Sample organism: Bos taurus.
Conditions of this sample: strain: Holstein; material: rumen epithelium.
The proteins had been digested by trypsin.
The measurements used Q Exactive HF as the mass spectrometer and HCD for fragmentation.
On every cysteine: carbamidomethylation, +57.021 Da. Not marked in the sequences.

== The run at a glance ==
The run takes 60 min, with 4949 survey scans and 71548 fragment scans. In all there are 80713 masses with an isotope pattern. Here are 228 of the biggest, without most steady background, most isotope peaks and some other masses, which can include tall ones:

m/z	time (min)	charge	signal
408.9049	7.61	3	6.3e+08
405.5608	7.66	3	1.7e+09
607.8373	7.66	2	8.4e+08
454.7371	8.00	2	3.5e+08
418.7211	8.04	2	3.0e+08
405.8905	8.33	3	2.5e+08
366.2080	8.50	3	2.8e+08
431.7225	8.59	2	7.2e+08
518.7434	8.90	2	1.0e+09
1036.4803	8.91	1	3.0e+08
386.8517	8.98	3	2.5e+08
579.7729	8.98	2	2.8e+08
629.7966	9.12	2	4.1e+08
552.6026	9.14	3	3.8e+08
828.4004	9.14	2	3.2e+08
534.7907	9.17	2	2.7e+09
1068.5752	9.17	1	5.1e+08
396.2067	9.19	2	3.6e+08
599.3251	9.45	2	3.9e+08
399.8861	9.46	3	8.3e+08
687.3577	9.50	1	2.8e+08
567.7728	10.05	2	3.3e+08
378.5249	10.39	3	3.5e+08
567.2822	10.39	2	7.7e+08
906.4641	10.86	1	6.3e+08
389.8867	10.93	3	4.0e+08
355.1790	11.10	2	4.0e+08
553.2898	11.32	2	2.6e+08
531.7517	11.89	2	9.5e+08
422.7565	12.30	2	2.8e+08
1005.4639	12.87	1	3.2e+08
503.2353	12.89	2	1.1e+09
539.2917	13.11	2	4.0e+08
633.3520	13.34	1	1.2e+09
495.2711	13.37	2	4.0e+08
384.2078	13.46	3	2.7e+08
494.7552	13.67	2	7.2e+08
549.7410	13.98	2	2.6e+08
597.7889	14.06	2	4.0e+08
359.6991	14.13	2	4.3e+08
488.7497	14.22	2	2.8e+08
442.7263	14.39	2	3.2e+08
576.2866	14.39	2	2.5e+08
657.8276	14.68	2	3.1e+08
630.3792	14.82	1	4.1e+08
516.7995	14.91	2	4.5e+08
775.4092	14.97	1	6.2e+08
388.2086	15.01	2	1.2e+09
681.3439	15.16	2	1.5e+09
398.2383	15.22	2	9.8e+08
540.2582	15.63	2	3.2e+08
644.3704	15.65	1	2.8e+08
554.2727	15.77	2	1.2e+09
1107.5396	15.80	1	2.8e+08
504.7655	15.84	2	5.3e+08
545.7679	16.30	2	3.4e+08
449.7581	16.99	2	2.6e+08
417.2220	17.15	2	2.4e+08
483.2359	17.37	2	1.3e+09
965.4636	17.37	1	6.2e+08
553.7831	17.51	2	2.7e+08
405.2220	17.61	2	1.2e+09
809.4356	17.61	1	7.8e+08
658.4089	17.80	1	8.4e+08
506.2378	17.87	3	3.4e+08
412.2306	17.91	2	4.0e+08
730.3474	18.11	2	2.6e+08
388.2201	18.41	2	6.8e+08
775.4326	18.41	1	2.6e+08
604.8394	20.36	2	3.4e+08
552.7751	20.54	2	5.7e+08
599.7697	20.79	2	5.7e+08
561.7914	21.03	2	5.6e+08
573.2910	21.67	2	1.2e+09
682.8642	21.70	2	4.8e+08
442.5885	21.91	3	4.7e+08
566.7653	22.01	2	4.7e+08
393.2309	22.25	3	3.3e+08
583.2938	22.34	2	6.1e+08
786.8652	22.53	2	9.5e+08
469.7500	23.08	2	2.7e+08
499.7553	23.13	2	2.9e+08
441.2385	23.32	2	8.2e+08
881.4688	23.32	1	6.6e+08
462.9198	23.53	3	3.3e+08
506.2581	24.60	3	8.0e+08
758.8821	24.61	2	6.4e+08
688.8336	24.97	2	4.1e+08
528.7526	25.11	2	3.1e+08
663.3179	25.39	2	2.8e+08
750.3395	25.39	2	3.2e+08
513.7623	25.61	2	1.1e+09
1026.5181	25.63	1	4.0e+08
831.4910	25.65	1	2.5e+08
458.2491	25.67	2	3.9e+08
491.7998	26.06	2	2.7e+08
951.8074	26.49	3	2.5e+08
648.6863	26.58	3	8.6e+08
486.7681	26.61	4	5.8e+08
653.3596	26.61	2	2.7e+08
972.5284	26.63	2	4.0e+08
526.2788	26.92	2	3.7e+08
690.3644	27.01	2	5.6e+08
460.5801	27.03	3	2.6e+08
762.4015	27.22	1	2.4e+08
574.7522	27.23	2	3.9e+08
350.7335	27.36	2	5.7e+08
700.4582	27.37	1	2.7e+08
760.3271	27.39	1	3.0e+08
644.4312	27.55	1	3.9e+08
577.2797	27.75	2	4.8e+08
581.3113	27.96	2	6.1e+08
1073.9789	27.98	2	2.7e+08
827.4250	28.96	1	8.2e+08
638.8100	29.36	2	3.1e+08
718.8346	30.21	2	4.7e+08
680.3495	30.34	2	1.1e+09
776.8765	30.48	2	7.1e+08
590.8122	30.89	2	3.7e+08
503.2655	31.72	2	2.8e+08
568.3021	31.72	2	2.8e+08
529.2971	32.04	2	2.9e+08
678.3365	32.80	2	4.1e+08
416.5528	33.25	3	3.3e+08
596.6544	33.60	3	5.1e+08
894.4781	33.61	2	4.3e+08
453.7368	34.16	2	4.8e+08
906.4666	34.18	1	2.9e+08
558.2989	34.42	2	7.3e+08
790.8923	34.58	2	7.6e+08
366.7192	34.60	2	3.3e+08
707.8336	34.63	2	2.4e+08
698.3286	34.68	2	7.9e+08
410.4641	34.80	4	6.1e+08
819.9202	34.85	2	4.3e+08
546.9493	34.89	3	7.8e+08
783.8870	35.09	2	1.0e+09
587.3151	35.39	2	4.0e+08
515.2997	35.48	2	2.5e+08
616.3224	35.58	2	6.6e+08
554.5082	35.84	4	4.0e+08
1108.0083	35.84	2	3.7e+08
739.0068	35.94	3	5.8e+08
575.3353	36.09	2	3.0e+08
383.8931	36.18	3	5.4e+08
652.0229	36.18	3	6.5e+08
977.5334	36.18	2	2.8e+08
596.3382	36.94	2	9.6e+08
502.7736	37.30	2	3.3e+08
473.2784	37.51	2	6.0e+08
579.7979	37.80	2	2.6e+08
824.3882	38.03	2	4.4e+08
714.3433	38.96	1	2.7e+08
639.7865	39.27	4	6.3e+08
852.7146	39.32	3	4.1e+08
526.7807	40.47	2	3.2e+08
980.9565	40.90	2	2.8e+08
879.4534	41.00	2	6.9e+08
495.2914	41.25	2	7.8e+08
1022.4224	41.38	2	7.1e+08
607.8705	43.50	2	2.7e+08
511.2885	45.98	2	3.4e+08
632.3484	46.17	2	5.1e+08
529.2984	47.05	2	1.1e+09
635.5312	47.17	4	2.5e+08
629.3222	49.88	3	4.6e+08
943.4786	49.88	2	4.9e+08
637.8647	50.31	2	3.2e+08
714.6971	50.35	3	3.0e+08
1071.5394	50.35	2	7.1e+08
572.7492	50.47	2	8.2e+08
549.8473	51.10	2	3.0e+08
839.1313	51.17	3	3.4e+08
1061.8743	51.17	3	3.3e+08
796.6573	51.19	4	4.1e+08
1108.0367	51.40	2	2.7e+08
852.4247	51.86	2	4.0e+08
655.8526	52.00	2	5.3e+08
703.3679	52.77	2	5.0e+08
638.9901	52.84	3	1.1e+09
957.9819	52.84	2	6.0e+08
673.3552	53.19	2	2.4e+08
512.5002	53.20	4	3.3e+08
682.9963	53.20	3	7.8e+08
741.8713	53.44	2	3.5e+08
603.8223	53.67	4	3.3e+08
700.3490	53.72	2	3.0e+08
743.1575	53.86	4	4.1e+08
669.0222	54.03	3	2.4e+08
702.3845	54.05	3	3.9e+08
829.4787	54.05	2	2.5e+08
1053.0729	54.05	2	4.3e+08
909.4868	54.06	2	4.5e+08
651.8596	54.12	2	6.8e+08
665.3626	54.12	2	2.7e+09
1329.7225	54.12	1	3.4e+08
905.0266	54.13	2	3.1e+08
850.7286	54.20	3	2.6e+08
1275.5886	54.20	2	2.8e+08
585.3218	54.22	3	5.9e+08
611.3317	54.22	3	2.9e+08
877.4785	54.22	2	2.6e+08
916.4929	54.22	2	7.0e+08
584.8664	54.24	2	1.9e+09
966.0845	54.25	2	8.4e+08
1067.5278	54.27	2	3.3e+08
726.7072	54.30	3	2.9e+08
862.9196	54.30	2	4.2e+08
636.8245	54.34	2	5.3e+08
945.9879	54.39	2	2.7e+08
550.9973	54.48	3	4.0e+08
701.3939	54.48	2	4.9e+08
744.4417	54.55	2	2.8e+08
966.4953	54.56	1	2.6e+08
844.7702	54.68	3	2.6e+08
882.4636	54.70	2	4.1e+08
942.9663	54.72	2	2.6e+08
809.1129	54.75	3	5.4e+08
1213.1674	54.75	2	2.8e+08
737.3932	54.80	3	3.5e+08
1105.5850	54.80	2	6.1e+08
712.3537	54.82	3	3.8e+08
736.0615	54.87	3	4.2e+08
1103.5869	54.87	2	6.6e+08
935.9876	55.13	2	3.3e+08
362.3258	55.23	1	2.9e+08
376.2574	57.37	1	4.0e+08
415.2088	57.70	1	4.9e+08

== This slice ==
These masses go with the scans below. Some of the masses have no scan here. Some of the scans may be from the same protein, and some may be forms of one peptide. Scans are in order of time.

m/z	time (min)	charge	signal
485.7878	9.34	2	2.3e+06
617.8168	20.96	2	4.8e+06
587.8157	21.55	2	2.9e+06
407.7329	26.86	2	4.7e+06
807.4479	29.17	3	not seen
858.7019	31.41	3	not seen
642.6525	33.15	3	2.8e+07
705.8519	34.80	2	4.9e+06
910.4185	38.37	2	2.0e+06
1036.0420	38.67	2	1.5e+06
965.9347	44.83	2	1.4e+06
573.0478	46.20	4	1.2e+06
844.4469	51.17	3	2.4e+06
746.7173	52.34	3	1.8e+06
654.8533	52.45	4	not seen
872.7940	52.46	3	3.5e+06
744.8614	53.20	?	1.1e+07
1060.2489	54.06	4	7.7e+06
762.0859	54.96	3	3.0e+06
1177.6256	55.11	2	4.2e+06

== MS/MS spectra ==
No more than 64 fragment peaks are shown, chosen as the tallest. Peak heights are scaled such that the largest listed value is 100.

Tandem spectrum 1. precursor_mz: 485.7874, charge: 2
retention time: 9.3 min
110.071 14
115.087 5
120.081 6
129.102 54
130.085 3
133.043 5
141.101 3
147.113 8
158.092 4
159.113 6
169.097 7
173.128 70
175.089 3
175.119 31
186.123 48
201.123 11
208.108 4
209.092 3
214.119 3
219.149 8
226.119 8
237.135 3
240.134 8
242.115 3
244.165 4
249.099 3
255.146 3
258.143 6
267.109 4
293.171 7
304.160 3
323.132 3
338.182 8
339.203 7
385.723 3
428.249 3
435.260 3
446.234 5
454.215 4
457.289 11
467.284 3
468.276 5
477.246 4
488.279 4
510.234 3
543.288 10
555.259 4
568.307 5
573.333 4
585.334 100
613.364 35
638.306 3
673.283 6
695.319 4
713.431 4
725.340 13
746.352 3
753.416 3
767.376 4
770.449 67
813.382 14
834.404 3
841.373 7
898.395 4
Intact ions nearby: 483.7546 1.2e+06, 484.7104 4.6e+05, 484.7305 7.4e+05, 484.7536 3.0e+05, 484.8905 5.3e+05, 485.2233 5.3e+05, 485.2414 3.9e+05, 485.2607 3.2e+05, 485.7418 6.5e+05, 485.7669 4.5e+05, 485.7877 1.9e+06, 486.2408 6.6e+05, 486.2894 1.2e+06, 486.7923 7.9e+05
Peptide candidates:
1. TVGKPALER (confidence 99%)
From: Dipeptidyl peptidase 3 (DPP3, A0AAA9T7D8)
Ion assignments: y1 at 175.119, y2 at 304.160, y4 at 488.279, y5 at 585.334, y5^2 at 293.171, y6 at 713.431, y7 at 770.449, y7^2 at 385.723, y8^2 at 435.260, b2 at 201.123, b3 at 258.143, y1-NH3 at 158.092, y5-NH3 at 568.307, y7-NH3 at 753.416, b3-H2O at 240.134, a2 at 173.128, internal-PA-CO at 141.101, internal-PA at 169.097, internal-GK at 186.123

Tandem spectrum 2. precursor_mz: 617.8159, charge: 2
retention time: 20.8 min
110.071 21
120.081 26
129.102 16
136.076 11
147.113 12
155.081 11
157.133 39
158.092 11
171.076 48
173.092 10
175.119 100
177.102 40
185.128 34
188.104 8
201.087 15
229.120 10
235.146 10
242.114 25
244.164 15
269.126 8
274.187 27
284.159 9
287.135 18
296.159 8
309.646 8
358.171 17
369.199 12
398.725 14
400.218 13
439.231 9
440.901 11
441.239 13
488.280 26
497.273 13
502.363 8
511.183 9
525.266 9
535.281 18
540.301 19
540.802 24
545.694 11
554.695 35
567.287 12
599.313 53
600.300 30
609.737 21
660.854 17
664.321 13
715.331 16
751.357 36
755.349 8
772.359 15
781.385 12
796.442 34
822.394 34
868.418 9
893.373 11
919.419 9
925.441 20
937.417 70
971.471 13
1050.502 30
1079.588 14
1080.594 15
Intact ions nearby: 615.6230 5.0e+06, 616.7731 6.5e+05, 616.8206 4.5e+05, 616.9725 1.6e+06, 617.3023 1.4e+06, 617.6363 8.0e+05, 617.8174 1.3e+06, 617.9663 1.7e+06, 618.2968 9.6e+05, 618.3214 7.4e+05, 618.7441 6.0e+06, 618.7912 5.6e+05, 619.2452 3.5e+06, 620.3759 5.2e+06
Peptide candidates:
1. ALIDASEASTTR (confidence 99%)
From: E3 ubiquitin/ISG15 ligase TRIM25 (TRIM25, A6QLA8)
Ion assignments: y1 at 175.119, y5 at 535.281, y6 at 664.321, y7 at 751.357, y8 at 822.394, y9 at 937.417, y10 at 1050.502, b2 at 185.128, y1-NH3 at 158.092, a2 at 157.133
Probably mixed in: HTSLQTTSAGSGSFTDVR [z=3] - y2 at 274.187, b4 at 439.231, b5 at 567.287, y7 at 781.385, y8 at 868.418

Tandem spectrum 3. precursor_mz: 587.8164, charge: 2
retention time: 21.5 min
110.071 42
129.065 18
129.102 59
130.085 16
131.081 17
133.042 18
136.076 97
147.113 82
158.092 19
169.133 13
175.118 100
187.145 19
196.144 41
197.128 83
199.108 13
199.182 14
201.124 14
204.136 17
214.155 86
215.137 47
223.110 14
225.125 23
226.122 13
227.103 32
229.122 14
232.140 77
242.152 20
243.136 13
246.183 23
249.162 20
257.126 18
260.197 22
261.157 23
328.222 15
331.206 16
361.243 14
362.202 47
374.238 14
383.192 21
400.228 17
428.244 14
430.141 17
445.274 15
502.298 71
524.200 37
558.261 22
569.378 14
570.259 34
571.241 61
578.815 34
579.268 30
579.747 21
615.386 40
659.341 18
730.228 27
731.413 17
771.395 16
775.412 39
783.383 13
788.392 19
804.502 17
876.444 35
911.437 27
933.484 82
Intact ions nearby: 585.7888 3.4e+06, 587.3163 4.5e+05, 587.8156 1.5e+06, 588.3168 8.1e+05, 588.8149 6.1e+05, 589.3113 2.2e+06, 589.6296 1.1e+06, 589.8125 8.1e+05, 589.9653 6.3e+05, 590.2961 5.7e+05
Peptide candidates:
1. QIGTCLGAQVK (confidence 99%)
From: Lingual antimicrobial peptide (LAP, Q28880)
Ion assignments: y1 at 147.113, y2 at 246.183, y3 at 374.238, y4 at 445.274, y5 at 502.298, y6 at 615.386, y7 at 775.412, y8 at 876.444, y9 at 933.484, b2 at 242.152, y1-H2O at 129.102, y1-NH3 at 130.085, y4-NH3 at 428.244, y5-NH3^2 at 243.136, b2-NH3 at 225.125, b4-NH3 at 383.192, b8-H2O at 783.383, b9-H2O at 911.437, a2 at 214.155, parent-H2O^2 at 578.815, internal-GAQ at 257.126, C(cam) immonium at 133.042

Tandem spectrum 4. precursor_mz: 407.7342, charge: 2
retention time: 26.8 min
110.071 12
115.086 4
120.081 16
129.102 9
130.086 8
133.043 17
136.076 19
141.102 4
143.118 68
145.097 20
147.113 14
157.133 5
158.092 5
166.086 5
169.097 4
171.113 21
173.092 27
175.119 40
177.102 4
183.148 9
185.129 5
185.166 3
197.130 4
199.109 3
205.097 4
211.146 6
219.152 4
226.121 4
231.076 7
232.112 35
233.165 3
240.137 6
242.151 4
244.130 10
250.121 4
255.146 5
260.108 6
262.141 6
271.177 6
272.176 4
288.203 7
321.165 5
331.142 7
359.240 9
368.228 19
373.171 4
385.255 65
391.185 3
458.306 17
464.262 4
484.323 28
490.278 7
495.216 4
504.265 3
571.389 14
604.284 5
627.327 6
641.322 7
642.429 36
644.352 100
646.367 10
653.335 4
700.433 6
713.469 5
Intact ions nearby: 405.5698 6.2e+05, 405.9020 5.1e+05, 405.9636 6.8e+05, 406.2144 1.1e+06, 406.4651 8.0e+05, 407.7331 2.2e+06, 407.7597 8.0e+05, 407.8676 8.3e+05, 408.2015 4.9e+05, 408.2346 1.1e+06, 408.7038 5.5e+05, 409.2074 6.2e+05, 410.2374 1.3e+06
Peptide candidates:
1. GICVPIR (confidence 95%)
From: Lingual antimicrobial peptide (LAP, Q28880) (or a close relative)
Ion assignments: y1 at 175.119, y2 at 288.203, y3 at 385.255, y4 at 484.323, y5 at 644.352, b2 at 171.113, b3 at 331.142, y1-NH3 at 158.092, y2-NH3 at 271.177, y3-NH3 at 368.228, y5-NH3 at 627.327, a2 at 143.118, internal-VP at 197.130, internal-CV-CO at 232.112, internal-CV at 260.108, C(cam) immonium at 133.043

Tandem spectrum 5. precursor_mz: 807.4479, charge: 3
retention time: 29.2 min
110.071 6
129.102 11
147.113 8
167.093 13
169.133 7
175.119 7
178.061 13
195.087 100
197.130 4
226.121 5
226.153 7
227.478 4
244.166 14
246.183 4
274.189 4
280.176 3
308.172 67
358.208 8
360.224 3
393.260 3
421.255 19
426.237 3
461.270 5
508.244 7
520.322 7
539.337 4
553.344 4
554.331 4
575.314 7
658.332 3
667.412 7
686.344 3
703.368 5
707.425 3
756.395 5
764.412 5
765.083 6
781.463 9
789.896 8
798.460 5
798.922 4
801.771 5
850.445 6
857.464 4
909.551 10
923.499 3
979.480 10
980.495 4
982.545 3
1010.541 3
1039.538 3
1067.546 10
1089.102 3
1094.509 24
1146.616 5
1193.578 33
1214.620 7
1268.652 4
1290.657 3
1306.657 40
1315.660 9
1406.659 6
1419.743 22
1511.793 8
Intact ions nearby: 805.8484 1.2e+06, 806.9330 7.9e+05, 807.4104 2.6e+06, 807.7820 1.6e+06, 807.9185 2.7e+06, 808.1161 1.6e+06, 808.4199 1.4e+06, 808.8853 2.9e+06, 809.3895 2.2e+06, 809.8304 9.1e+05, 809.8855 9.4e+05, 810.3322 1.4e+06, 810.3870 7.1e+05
Peptide candidates:
1. KPGSALLNKPVTFGSSEHLVNPK (confidence 99%)
From: E3 ubiquitin/ISG15 ligase TRIM25 (TRIM25, A6QLA8)
Ion assignments: y1 at 147.113, y2 at 244.166, y3 at 358.208, y6 at 707.425, y8 at 923.499, y9 at 1010.541, y10 at 1067.546, y11 at 1214.620, y12 at 1315.660, y12^2 at 658.332, y14 at 1511.793, y14^2 at 756.395, y22^2 at 1146.616, b2 at 226.153, b6 at 554.331, b7 at 667.412, b8 at 781.463, b9 at 909.551, b11^2 at 553.344, b17^2 at 857.464, b19^2 at 982.545, b21^2 at 1089.102, y1-H2O at 129.102, parent-NH3^3 at 801.771, internal-PGSAL at 426.237, H immonium at 110.071

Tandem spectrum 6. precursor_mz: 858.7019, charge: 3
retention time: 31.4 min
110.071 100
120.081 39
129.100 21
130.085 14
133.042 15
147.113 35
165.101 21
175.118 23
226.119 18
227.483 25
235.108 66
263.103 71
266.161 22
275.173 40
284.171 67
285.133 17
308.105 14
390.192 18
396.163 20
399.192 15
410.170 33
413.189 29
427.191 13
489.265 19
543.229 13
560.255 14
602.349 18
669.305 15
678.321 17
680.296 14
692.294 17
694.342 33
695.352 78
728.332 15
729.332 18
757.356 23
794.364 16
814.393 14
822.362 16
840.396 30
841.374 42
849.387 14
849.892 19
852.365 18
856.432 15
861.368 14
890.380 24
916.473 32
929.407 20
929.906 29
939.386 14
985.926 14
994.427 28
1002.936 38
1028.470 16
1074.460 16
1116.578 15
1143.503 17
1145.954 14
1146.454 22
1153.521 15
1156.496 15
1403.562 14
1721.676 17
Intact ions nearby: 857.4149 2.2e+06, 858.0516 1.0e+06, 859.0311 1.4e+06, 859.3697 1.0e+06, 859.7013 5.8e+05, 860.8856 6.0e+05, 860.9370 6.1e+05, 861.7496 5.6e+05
Peptide candidates:
1. DFFCPQHSECICHVCVVDHK (confidence 99%)
From: E3 ubiquitin/ISG15 ligase TRIM25 (TRIM25, A6QLA8)
Ion assignments: y1 at 147.113, y2 at 284.171, y3 at 399.192, y6 at 757.356, y7 at 856.432, y9 at 1153.521, y14^2 at 890.380, y16^2 at 1002.936, y18^2 at 1156.496, b2 at 263.103, b3 at 410.170, b18^2 at 1145.954, y1-H2O at 129.100, y1-NH3 at 130.085, y2-H2O at 266.161, y16-NH3^2 at 994.427, y17-NH3^2 at 1074.460, b11-H2O at 1403.562, a2 at 235.108, internal-PQ at 226.119, internal-FC at 308.105, H immonium at 110.071, F immonium at 120.081, C(cam) immonium at 133.042, b18^2+i at 1146.454

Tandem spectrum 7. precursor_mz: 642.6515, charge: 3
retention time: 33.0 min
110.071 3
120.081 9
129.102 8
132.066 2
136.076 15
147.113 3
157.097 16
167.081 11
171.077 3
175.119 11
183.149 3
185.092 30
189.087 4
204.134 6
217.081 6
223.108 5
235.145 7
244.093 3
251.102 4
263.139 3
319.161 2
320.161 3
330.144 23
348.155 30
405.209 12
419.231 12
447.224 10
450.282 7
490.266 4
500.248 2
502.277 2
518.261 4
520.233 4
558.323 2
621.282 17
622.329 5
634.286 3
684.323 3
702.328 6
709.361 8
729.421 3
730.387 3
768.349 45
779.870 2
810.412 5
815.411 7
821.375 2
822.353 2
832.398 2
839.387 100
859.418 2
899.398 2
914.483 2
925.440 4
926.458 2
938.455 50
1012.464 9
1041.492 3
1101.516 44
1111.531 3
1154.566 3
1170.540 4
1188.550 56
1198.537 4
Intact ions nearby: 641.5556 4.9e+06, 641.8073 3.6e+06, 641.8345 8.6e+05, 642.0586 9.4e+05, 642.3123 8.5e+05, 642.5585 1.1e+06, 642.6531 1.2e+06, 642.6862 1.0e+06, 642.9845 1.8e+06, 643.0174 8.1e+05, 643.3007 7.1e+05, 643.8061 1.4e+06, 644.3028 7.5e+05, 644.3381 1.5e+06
Peptide candidates:
1. TDLEKDIVSDTSGDFRK (confidence 90%)
From: Annexin A2 (ANXA2, P04272)
Ion assignments: y1 at 147.113, y3 at 450.282, y5 at 622.329, y6 at 709.361, y7 at 810.412, y8 at 925.440, y9 at 1012.464, y10 at 1111.531, b2 at 217.081, b6 at 702.328, b7 at 815.411, b8 at 914.483, y1-H2O at 129.102, b6-H2O at 684.323, a2 at 189.087, F immonium at 120.081

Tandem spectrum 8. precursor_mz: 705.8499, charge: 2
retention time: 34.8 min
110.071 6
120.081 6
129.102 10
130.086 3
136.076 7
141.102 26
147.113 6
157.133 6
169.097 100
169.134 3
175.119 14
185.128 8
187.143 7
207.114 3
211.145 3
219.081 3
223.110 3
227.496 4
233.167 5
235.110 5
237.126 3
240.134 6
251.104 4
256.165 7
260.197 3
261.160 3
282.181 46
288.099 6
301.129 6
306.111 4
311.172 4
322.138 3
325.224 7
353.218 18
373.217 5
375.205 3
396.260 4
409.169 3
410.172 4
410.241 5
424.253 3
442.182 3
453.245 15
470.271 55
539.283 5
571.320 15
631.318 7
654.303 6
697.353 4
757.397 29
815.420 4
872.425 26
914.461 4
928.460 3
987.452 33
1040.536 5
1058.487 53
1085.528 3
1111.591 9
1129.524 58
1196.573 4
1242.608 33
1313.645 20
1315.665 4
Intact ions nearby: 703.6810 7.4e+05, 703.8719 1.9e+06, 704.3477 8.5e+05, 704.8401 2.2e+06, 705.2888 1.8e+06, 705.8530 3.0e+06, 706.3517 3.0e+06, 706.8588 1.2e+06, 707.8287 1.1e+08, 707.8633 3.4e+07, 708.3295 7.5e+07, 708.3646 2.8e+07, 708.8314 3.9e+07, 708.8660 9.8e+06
Peptide candidates:
1. PALAADDWTPPTR (confidence 99%)
From: E3 ubiquitin/ISG15 ligase TRIM25 (TRIM25, A6QLA8)
Ion assignments: y1 at 175.119, y3 at 373.217, y4 at 470.271, y5 at 571.320, y6 at 757.397, y7 at 872.425, y8 at 987.452, y9 at 1058.487, y10 at 1129.524, y11 at 1242.608, y12 at 1313.645, b2 at 169.097, b3 at 282.181, b4 at 353.218, b5 at 424.253, b6 at 539.283, b7 at 654.303, y4-NH3 at 453.245, a2 at 141.102, a4 at 325.224, a5 at 396.260, internal-AL-CO at 157.133, internal-AL at 185.128, internal-ALA at 256.165

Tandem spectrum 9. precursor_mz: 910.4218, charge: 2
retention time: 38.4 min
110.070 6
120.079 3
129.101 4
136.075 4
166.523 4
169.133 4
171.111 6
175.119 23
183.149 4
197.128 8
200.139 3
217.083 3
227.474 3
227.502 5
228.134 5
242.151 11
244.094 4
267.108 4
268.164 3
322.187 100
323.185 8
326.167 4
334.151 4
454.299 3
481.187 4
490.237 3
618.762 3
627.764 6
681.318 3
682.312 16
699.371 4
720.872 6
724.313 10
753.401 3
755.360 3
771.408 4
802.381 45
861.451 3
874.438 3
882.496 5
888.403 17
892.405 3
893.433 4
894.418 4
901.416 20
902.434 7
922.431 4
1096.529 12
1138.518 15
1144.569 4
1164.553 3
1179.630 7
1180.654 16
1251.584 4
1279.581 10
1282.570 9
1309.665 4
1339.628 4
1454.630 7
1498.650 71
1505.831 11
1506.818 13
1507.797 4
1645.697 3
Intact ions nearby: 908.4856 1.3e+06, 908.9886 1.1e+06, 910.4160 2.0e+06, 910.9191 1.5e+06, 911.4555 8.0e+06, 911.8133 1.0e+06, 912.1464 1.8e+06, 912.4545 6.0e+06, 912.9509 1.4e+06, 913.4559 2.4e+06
Peptide candidates:
1. TDLEKDIVSDTSGDFR with a sodium ion in place of a proton (+21.982 Da) (unlocalised) (confidence 40%)
From: Annexin A2 (ANXA2, P04272), if the peptide is right
Ion assignments: y1 at 175.119, y2 at 322.187, y6 at 682.312, y10 at 1096.529, y12 at 1339.628, y14^2 at 802.381, b2 at 217.083, b4 at 481.187, b6 at 724.313, b10 at 1138.518, b14 at 1498.650, b15 at 1645.697, parent-H2O^2 at 901.416, F immonium at 120.079

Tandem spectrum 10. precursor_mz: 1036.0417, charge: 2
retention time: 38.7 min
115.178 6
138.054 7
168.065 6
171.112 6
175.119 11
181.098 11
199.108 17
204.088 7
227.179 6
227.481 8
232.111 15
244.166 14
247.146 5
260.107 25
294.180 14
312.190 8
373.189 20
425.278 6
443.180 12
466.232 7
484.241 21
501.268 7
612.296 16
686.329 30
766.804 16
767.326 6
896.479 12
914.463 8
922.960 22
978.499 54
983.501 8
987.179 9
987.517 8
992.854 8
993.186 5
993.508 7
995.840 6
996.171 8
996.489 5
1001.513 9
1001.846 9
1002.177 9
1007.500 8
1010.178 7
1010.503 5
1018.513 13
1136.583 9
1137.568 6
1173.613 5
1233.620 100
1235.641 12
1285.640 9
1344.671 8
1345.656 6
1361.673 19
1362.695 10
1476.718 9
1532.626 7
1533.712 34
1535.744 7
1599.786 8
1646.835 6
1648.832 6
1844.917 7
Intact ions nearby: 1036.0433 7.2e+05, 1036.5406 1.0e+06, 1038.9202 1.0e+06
Peptide candidates:
1. ILPTLGDQPGTPSQSQIYR (confidence 99%)
From: V-set and immunoglobulin domain containing 10 like (VSIG10L, F1MKV3)
Ion assignments: y1 at 175.119, y8 at 978.499, y10 at 1136.583, y11 at 1233.620, y12 at 1361.673, y13 at 1476.718, y14 at 1533.712, y15 at 1646.835, y17 at 1844.917, y17^2 at 922.960, b2 at 227.179, b4 at 425.278, y12-NH3 at 1344.671, y17-NH3^2 at 914.463, b12-NH3 at 1173.613, internal-LPT-H2O at 294.180, internal-LPT at 312.190, internal-PTLGD at 484.241, internal-PTLGDQ at 612.296

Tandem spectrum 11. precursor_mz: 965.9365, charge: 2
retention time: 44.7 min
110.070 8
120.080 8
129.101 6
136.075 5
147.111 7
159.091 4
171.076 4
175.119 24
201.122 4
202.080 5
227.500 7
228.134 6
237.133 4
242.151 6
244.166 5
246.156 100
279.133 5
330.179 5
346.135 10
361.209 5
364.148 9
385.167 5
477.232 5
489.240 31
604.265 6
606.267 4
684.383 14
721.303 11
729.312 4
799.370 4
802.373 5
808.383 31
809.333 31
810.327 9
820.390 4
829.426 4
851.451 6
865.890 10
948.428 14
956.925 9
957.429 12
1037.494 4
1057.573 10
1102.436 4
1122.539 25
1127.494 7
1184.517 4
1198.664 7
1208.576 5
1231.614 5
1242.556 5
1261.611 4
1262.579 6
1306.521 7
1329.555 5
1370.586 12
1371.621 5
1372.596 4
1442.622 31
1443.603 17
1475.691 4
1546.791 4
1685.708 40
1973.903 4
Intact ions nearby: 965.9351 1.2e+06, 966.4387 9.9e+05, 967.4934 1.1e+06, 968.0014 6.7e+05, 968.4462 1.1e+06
Peptide candidates: no reliable match

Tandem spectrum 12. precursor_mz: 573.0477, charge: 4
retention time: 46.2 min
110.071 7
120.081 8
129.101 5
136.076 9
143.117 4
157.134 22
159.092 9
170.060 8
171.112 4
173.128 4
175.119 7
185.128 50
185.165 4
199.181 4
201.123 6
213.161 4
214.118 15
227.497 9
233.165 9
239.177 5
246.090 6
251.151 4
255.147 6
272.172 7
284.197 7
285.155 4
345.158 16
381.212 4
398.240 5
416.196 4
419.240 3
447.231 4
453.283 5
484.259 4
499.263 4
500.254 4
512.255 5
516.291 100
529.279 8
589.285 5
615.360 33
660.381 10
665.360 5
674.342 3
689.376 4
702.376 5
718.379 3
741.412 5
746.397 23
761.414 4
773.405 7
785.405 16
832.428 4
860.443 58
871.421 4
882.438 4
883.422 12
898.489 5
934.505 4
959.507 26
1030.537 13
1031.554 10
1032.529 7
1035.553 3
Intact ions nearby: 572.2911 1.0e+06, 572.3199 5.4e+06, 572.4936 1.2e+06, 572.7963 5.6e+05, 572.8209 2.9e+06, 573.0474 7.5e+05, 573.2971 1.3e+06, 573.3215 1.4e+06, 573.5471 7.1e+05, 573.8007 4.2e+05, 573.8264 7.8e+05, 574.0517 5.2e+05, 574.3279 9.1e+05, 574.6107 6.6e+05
Peptide candidates:
1. GKENALMPNWLHLPVGYHGR (confidence 90%)
From: Fumarylacetoacetase (FAH, A5PKH3)
Ion assignments: y1 at 175.119, y5 at 589.285, y7 at 785.405, y8 at 898.489, y9 at 1035.553, y13^2 at 773.405, H immonium at 110.071, Y immonium at 136.076, W immonium at 159.092

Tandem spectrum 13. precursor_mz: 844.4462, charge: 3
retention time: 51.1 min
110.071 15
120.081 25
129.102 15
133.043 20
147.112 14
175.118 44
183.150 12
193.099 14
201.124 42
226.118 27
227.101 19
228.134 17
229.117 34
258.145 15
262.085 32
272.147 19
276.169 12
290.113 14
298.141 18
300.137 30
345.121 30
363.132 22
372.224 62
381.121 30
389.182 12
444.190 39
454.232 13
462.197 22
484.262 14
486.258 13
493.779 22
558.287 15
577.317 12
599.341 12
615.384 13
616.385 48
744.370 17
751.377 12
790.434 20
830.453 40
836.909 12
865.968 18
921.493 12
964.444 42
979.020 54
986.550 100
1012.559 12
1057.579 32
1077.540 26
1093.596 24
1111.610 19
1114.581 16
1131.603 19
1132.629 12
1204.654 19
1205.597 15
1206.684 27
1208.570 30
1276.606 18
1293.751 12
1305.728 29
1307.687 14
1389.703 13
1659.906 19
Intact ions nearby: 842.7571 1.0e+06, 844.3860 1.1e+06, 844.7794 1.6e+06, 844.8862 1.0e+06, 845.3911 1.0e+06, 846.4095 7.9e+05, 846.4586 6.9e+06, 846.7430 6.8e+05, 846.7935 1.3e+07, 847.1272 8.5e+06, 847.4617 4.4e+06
Peptide candidates:
1. TCTVIPEAPQEVLLHPIVEETR (confidence 99%)
From: V-set and immunoglobulin domain containing 10 like (VSIG10L, F1MKV3)
Ion assignments: y1 at 175.118, y2 at 276.169, y9 at 1093.596, y10 at 1206.684, y11 at 1305.728, y14 at 1659.906, y14^2 at 830.453, y15^2 at 865.968, y17^2 at 979.020, b2 at 262.085, b3 at 363.132, b4 at 462.197, y16-H2O^2 at 921.493, b3-H2O at 345.121, b4-H2O at 444.190, b11-H2O at 1208.570, internal-PEA at 298.141, H immonium at 110.071, C(cam) immonium at 133.043

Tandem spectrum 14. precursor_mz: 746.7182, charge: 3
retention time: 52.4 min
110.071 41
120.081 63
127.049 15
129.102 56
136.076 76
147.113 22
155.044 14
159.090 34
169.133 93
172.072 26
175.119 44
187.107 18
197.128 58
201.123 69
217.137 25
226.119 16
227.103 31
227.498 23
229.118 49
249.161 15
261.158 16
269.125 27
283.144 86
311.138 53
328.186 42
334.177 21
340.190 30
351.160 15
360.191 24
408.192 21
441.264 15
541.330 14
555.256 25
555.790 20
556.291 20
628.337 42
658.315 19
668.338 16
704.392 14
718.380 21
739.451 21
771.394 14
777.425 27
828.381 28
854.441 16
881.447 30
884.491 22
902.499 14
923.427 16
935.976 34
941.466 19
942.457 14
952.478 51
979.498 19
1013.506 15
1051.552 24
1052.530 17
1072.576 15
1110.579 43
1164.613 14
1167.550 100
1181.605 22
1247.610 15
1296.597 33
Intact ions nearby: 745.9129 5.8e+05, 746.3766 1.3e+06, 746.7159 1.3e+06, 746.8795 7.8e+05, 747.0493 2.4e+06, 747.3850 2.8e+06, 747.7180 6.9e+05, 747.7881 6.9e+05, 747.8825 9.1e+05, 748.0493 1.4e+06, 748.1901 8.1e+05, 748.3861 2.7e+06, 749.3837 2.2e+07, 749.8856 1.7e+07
Peptide candidates:
1. GNPVYLGLKEPELCLFCTK (confidence 99%)
From: Interleukin-1 (IL36A, A0AAA9TVE5)
Ion assignments: y1 at 147.113, y3 at 408.192, y4 at 555.256, y5 at 668.338, y6 at 828.381, y7 at 941.466, y9 at 1167.550, y10 at 1296.597, y14^2 at 854.441, y15^2 at 935.976, b2 at 172.072, b3 at 269.125, y1-H2O at 129.102, b2-NH3 at 155.044, b4-NH3 at 351.160, internal-YLG at 334.177, internal-PVY at 360.191, F immonium at 120.081, Y immonium at 136.076

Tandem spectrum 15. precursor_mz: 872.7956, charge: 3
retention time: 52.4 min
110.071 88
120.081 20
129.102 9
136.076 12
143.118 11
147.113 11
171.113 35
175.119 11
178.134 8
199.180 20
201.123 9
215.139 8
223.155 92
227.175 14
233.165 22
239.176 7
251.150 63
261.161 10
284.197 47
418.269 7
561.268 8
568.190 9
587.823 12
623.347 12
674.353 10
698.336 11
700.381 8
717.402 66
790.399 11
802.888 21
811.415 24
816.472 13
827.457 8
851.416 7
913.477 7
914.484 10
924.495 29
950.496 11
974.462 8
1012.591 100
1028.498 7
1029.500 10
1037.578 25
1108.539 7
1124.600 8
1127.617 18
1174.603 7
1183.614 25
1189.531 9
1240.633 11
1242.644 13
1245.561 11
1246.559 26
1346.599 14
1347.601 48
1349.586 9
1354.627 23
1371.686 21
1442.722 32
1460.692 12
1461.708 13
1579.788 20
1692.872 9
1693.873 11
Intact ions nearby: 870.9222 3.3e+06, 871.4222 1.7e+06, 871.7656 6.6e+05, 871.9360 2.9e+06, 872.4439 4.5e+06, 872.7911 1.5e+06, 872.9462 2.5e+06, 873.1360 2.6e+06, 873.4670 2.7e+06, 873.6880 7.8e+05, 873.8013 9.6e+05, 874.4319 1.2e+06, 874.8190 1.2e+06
Peptide candidates:
1. HISCSLLILHAEDDPVVPFQLGR (confidence 99%)
From: Lysophosphatidylserine lipase ABHD12 (ABHD12, Q08DW9)
Ion assignments: y1 at 175.119, y6 at 717.402, y7 at 816.472, y9 at 1012.591, y10 at 1127.617, y11 at 1242.644, y12 at 1371.686, y13 at 1442.722, y14 at 1579.788, y14^2 at 790.399, y15 at 1692.872, y21^2 at 1183.614, b2 at 251.150, b6 at 698.336, b7 at 811.415, b8 at 924.495, b9 at 1037.578, b10^2 at 587.823, b11^2 at 623.347, b14^2 at 802.888, b15^2 at 851.416, b17^2 at 950.496, y6-NH3 at 700.381, y21-H2O^2 at 1174.603, a2 at 223.155, internal-LL-CO at 199.180, internal-IS at 201.123, internal-LL at 227.175, H immonium at 110.071, F immonium at 120.081, y15+i at 1693.873
Probably mixed in: AVLITGCDSGFGFSLAK [z=2] - y1 at 147.113, b2 at 171.113, b3 at 284.197, y9 at 913.477, b10 at 974.462, y10 at 1028.498, y12 at 1245.561, y13 at 1346.599

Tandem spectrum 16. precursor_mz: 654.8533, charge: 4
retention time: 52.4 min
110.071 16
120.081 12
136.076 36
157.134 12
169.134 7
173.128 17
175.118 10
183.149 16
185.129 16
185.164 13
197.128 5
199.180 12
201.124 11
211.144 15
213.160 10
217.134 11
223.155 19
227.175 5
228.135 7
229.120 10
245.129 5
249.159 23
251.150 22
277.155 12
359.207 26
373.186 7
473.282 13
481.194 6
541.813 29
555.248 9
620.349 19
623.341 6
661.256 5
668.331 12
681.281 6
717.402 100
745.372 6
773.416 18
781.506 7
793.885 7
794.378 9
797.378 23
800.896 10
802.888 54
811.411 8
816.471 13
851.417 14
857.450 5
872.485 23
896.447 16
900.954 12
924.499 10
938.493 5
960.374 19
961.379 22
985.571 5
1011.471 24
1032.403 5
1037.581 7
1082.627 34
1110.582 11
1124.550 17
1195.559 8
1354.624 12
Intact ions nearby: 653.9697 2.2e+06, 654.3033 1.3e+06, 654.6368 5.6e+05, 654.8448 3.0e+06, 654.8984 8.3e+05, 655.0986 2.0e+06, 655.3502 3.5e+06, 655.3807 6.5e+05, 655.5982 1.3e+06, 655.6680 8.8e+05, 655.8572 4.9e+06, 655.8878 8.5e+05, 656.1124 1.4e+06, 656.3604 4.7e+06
The same neutral mass as scan 15, in a different charge state and at about the same time. Shared peaks include scan 15's b8, b9, b11^2, b14^2, b15^2, y1, y6 and y7.
Peptide candidates:
1. HISCSLLILHAEDDPVVPFQLGR (confidence 90%)
From: Lysophosphatidylserine lipase ABHD12 (ABHD12, Q08DW9)
Ion assignments: y1 at 175.118, y4 at 473.282, y5 at 620.349, y6 at 717.402, y6^2 at 359.207, y7 at 816.471, b2 at 251.150, b7 at 811.411, b8 at 924.499, b9 at 1037.581, b11^2 at 623.341, b13^2 at 745.372, b14^2 at 802.888, b15^2 at 851.417, b16^2 at 900.954, y10-NH3 at 1110.582, b14-H2O^2 at 793.885, a2 at 223.155, internal-PFQ at 373.186, H immonium at 110.071, F immonium at 120.081

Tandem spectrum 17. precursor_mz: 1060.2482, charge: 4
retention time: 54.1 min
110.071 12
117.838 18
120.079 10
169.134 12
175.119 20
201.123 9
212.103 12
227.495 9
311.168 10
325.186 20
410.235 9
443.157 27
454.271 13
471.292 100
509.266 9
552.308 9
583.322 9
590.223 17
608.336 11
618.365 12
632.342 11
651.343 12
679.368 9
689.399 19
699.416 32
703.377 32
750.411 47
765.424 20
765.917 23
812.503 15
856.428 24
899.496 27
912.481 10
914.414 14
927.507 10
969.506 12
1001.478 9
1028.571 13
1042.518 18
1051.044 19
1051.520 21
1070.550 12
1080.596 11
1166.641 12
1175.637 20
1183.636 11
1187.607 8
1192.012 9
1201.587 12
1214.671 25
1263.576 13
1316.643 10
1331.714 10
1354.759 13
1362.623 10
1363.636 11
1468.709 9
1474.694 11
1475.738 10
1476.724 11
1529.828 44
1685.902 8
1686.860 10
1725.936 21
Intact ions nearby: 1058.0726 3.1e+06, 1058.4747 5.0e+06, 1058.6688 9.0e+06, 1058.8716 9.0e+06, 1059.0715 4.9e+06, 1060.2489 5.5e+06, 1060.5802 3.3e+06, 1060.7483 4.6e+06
Peptide candidates:
1. ISEGTAQTYSHLNIAGLVGSIDNDFCGTDMTIGTDSALHR (confidence 90%)
From: ATP-dependent 6-phosphofructokinase, liver type (PFKL, A1A4J1)
Ion assignments: y1 at 175.119, y5 at 583.322, y8 at 856.428, y9 at 969.506, y10 at 1070.550, y11 at 1201.587, y12 at 1316.643, y14 at 1474.694, y22^2 at 1192.012, b2 at 201.123, H immonium at 110.071, F immonium at 120.079

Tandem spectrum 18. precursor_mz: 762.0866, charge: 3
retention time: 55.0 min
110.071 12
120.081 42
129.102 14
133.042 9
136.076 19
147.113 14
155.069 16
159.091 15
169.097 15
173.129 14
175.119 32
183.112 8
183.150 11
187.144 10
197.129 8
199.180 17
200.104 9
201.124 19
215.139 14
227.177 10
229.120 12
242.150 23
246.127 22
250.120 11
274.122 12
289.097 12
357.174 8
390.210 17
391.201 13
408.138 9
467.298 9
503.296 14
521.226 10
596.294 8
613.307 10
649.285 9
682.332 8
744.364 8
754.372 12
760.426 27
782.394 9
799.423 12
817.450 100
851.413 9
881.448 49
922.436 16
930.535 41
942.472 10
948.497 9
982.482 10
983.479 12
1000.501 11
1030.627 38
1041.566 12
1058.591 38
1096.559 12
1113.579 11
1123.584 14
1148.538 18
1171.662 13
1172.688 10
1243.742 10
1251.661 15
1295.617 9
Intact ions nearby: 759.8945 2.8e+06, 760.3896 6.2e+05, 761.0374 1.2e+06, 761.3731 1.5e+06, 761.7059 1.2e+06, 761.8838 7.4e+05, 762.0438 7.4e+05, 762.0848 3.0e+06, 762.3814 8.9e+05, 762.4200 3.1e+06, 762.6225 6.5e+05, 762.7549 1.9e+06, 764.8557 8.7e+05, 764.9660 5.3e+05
Peptide candidates:
1. QANWLSVSNIIQLGGTVIGSAR (confidence 99%)
From: ATP-dependent 6-phosphofructokinase, liver type (PFKL, A1A4J1)
Ion assignments: y1 at 175.119, y4 at 390.210, y5 at 503.296, y8 at 760.426, y9 at 817.450, y10 at 930.535, y11 at 1058.591, y12 at 1171.662, b2 at 200.104, b5 at 613.307, b7 at 799.423, b9 at 1000.501, b10 at 1113.579, y11-NH3 at 1041.566, b5-NH3 at 596.294, b6-H2O at 682.332, b7-NH3 at 782.394, b9-H2O at 982.482, b10-NH3 at 1096.559, W immonium at 159.091, b9-H2O+i at 983.479

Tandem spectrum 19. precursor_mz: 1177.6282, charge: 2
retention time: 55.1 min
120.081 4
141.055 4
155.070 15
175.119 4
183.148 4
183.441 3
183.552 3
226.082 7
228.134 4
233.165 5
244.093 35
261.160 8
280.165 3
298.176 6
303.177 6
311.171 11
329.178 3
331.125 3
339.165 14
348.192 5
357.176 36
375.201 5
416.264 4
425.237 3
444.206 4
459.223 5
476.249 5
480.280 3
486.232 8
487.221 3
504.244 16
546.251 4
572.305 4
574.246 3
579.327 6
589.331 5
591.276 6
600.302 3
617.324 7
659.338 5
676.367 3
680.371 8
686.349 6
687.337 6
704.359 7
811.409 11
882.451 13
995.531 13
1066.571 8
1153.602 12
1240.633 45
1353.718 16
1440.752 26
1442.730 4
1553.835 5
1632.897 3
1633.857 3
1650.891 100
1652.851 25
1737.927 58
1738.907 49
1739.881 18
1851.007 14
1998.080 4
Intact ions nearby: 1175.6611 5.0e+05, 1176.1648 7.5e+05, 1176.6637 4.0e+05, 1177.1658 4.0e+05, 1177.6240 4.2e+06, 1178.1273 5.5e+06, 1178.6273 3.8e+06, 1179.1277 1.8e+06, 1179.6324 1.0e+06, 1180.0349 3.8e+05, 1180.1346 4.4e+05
Peptide candidates:
1. ENIFLSPLSISSALAMTYLGAR (confidence 75%)
Ion assignments: y1 at 175.119, y3 at 303.177, y4 at 416.264, y5 at 579.327, y6 at 680.371, y7 at 811.409, y8 at 882.451, y9 at 995.531, y10 at 1066.571, y11 at 1153.602, y12 at 1240.633, y13 at 1353.718, y14 at 1440.752, y15 at 1553.835, y16 at 1650.891, y17 at 1737.927, y18 at 1851.007, y19 at 1998.080, b2 at 244.093, b3 at 357.176, b4 at 504.244, b5 at 617.324, b6 at 704.359, y16-NH3 at 1633.857, b2-H2O at 226.082, b3-H2O at 339.165, b4-H2O at 486.232, b4-NH3 at 487.221, b5-NH3 at 600.302, b6-H2O at 686.349, b6-NH3 at 687.337, a3 at 329.178, a4 at 476.249, a5 at 589.331, a6 at 676.367, internal-NI at 228.134, internal-IF-CO at 233.165, internal-IF at 261.160, internal-LSP-H2O at 280.165, internal-LSP at 298.176, internal-FLS at 348.192, internal-NIF at 375.201, F immonium at 120.081

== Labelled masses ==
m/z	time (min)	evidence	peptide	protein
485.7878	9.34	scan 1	TVGKPALER	DPP3
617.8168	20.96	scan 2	ALIDASEASTTR	TRIM25
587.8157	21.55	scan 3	QIGTCLGAQVK	LAP
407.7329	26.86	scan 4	GICVPIR	LAP (or a close relative)
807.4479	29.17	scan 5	KPGSALLNKPVTFGSSEHLVNPK	TRIM25
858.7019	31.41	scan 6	DFFCPQHSECICHVCVVDHK	TRIM25
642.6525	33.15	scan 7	TDLEKDIVSDTSGDFRK	ANXA2
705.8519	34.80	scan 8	PALAADDWTPPTR	TRIM25
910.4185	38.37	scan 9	TDLEKDIVSDTSGDFR + a sodium ion in place of a proton (+21.982 Da) (site open) (only a guess)	ANXA2, if the peptide is right
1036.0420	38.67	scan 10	ILPTLGDQPGTPSQSQIYR	VSIG10L
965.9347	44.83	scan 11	unknown	-
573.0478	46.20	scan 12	GKENALMPNWLHLPVGYHGR	FAH
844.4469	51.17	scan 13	TCTVIPEAPQEVLLHPIVEETR	VSIG10L
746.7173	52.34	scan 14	GNPVYLGLKEPELCLFCTK	IL36A
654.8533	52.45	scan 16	HISCSLLILHAEDDPVVPFQLGR	ABHD12
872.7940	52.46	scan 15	HISCSLLILHAEDDPVVPFQLGR	ABHD12
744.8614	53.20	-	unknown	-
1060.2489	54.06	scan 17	ISEGTAQTYSHLNIAGLVGSIDNDFCGTDMTIGTDSALHR	PFKL
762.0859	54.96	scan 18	QANWLSVSNIIQLGGTVIGSAR	PFKL
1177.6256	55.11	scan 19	ENIFLSPLSISSALAMTYLGAR (uncertain)	-

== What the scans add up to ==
- Scans 2, 5, 6 and 8: 4 peptides of E3 ubiquitin/ISG15 ligase TRIM25 (TRIM25, A6QLA8). These scans cover residues 84-96, 166-185, 251-262 and 395-417 of its 631 residues.
- Scans 3 and 4: 2 peptides of Lingual antimicrobial peptide (LAP, Q28880). These scans cover residues 36-42 and 49-59 of its 64 residues. 1 of the peptides could also come from a close relative.
- Scans 10 and 13: 2 peptides of V-set and immunoglobulin domain containing 10 like (VSIG10L, F1MKV3). These scans cover residues 607-628 and 784-802 of its 912 residues.
- Scans 17 and 18: 2 peptides of ATP-dependent 6-phosphofructokinase, liver type (PFKL, A1A4J1). These scans cover residues 67-88 and 145-184 of its 780 residues.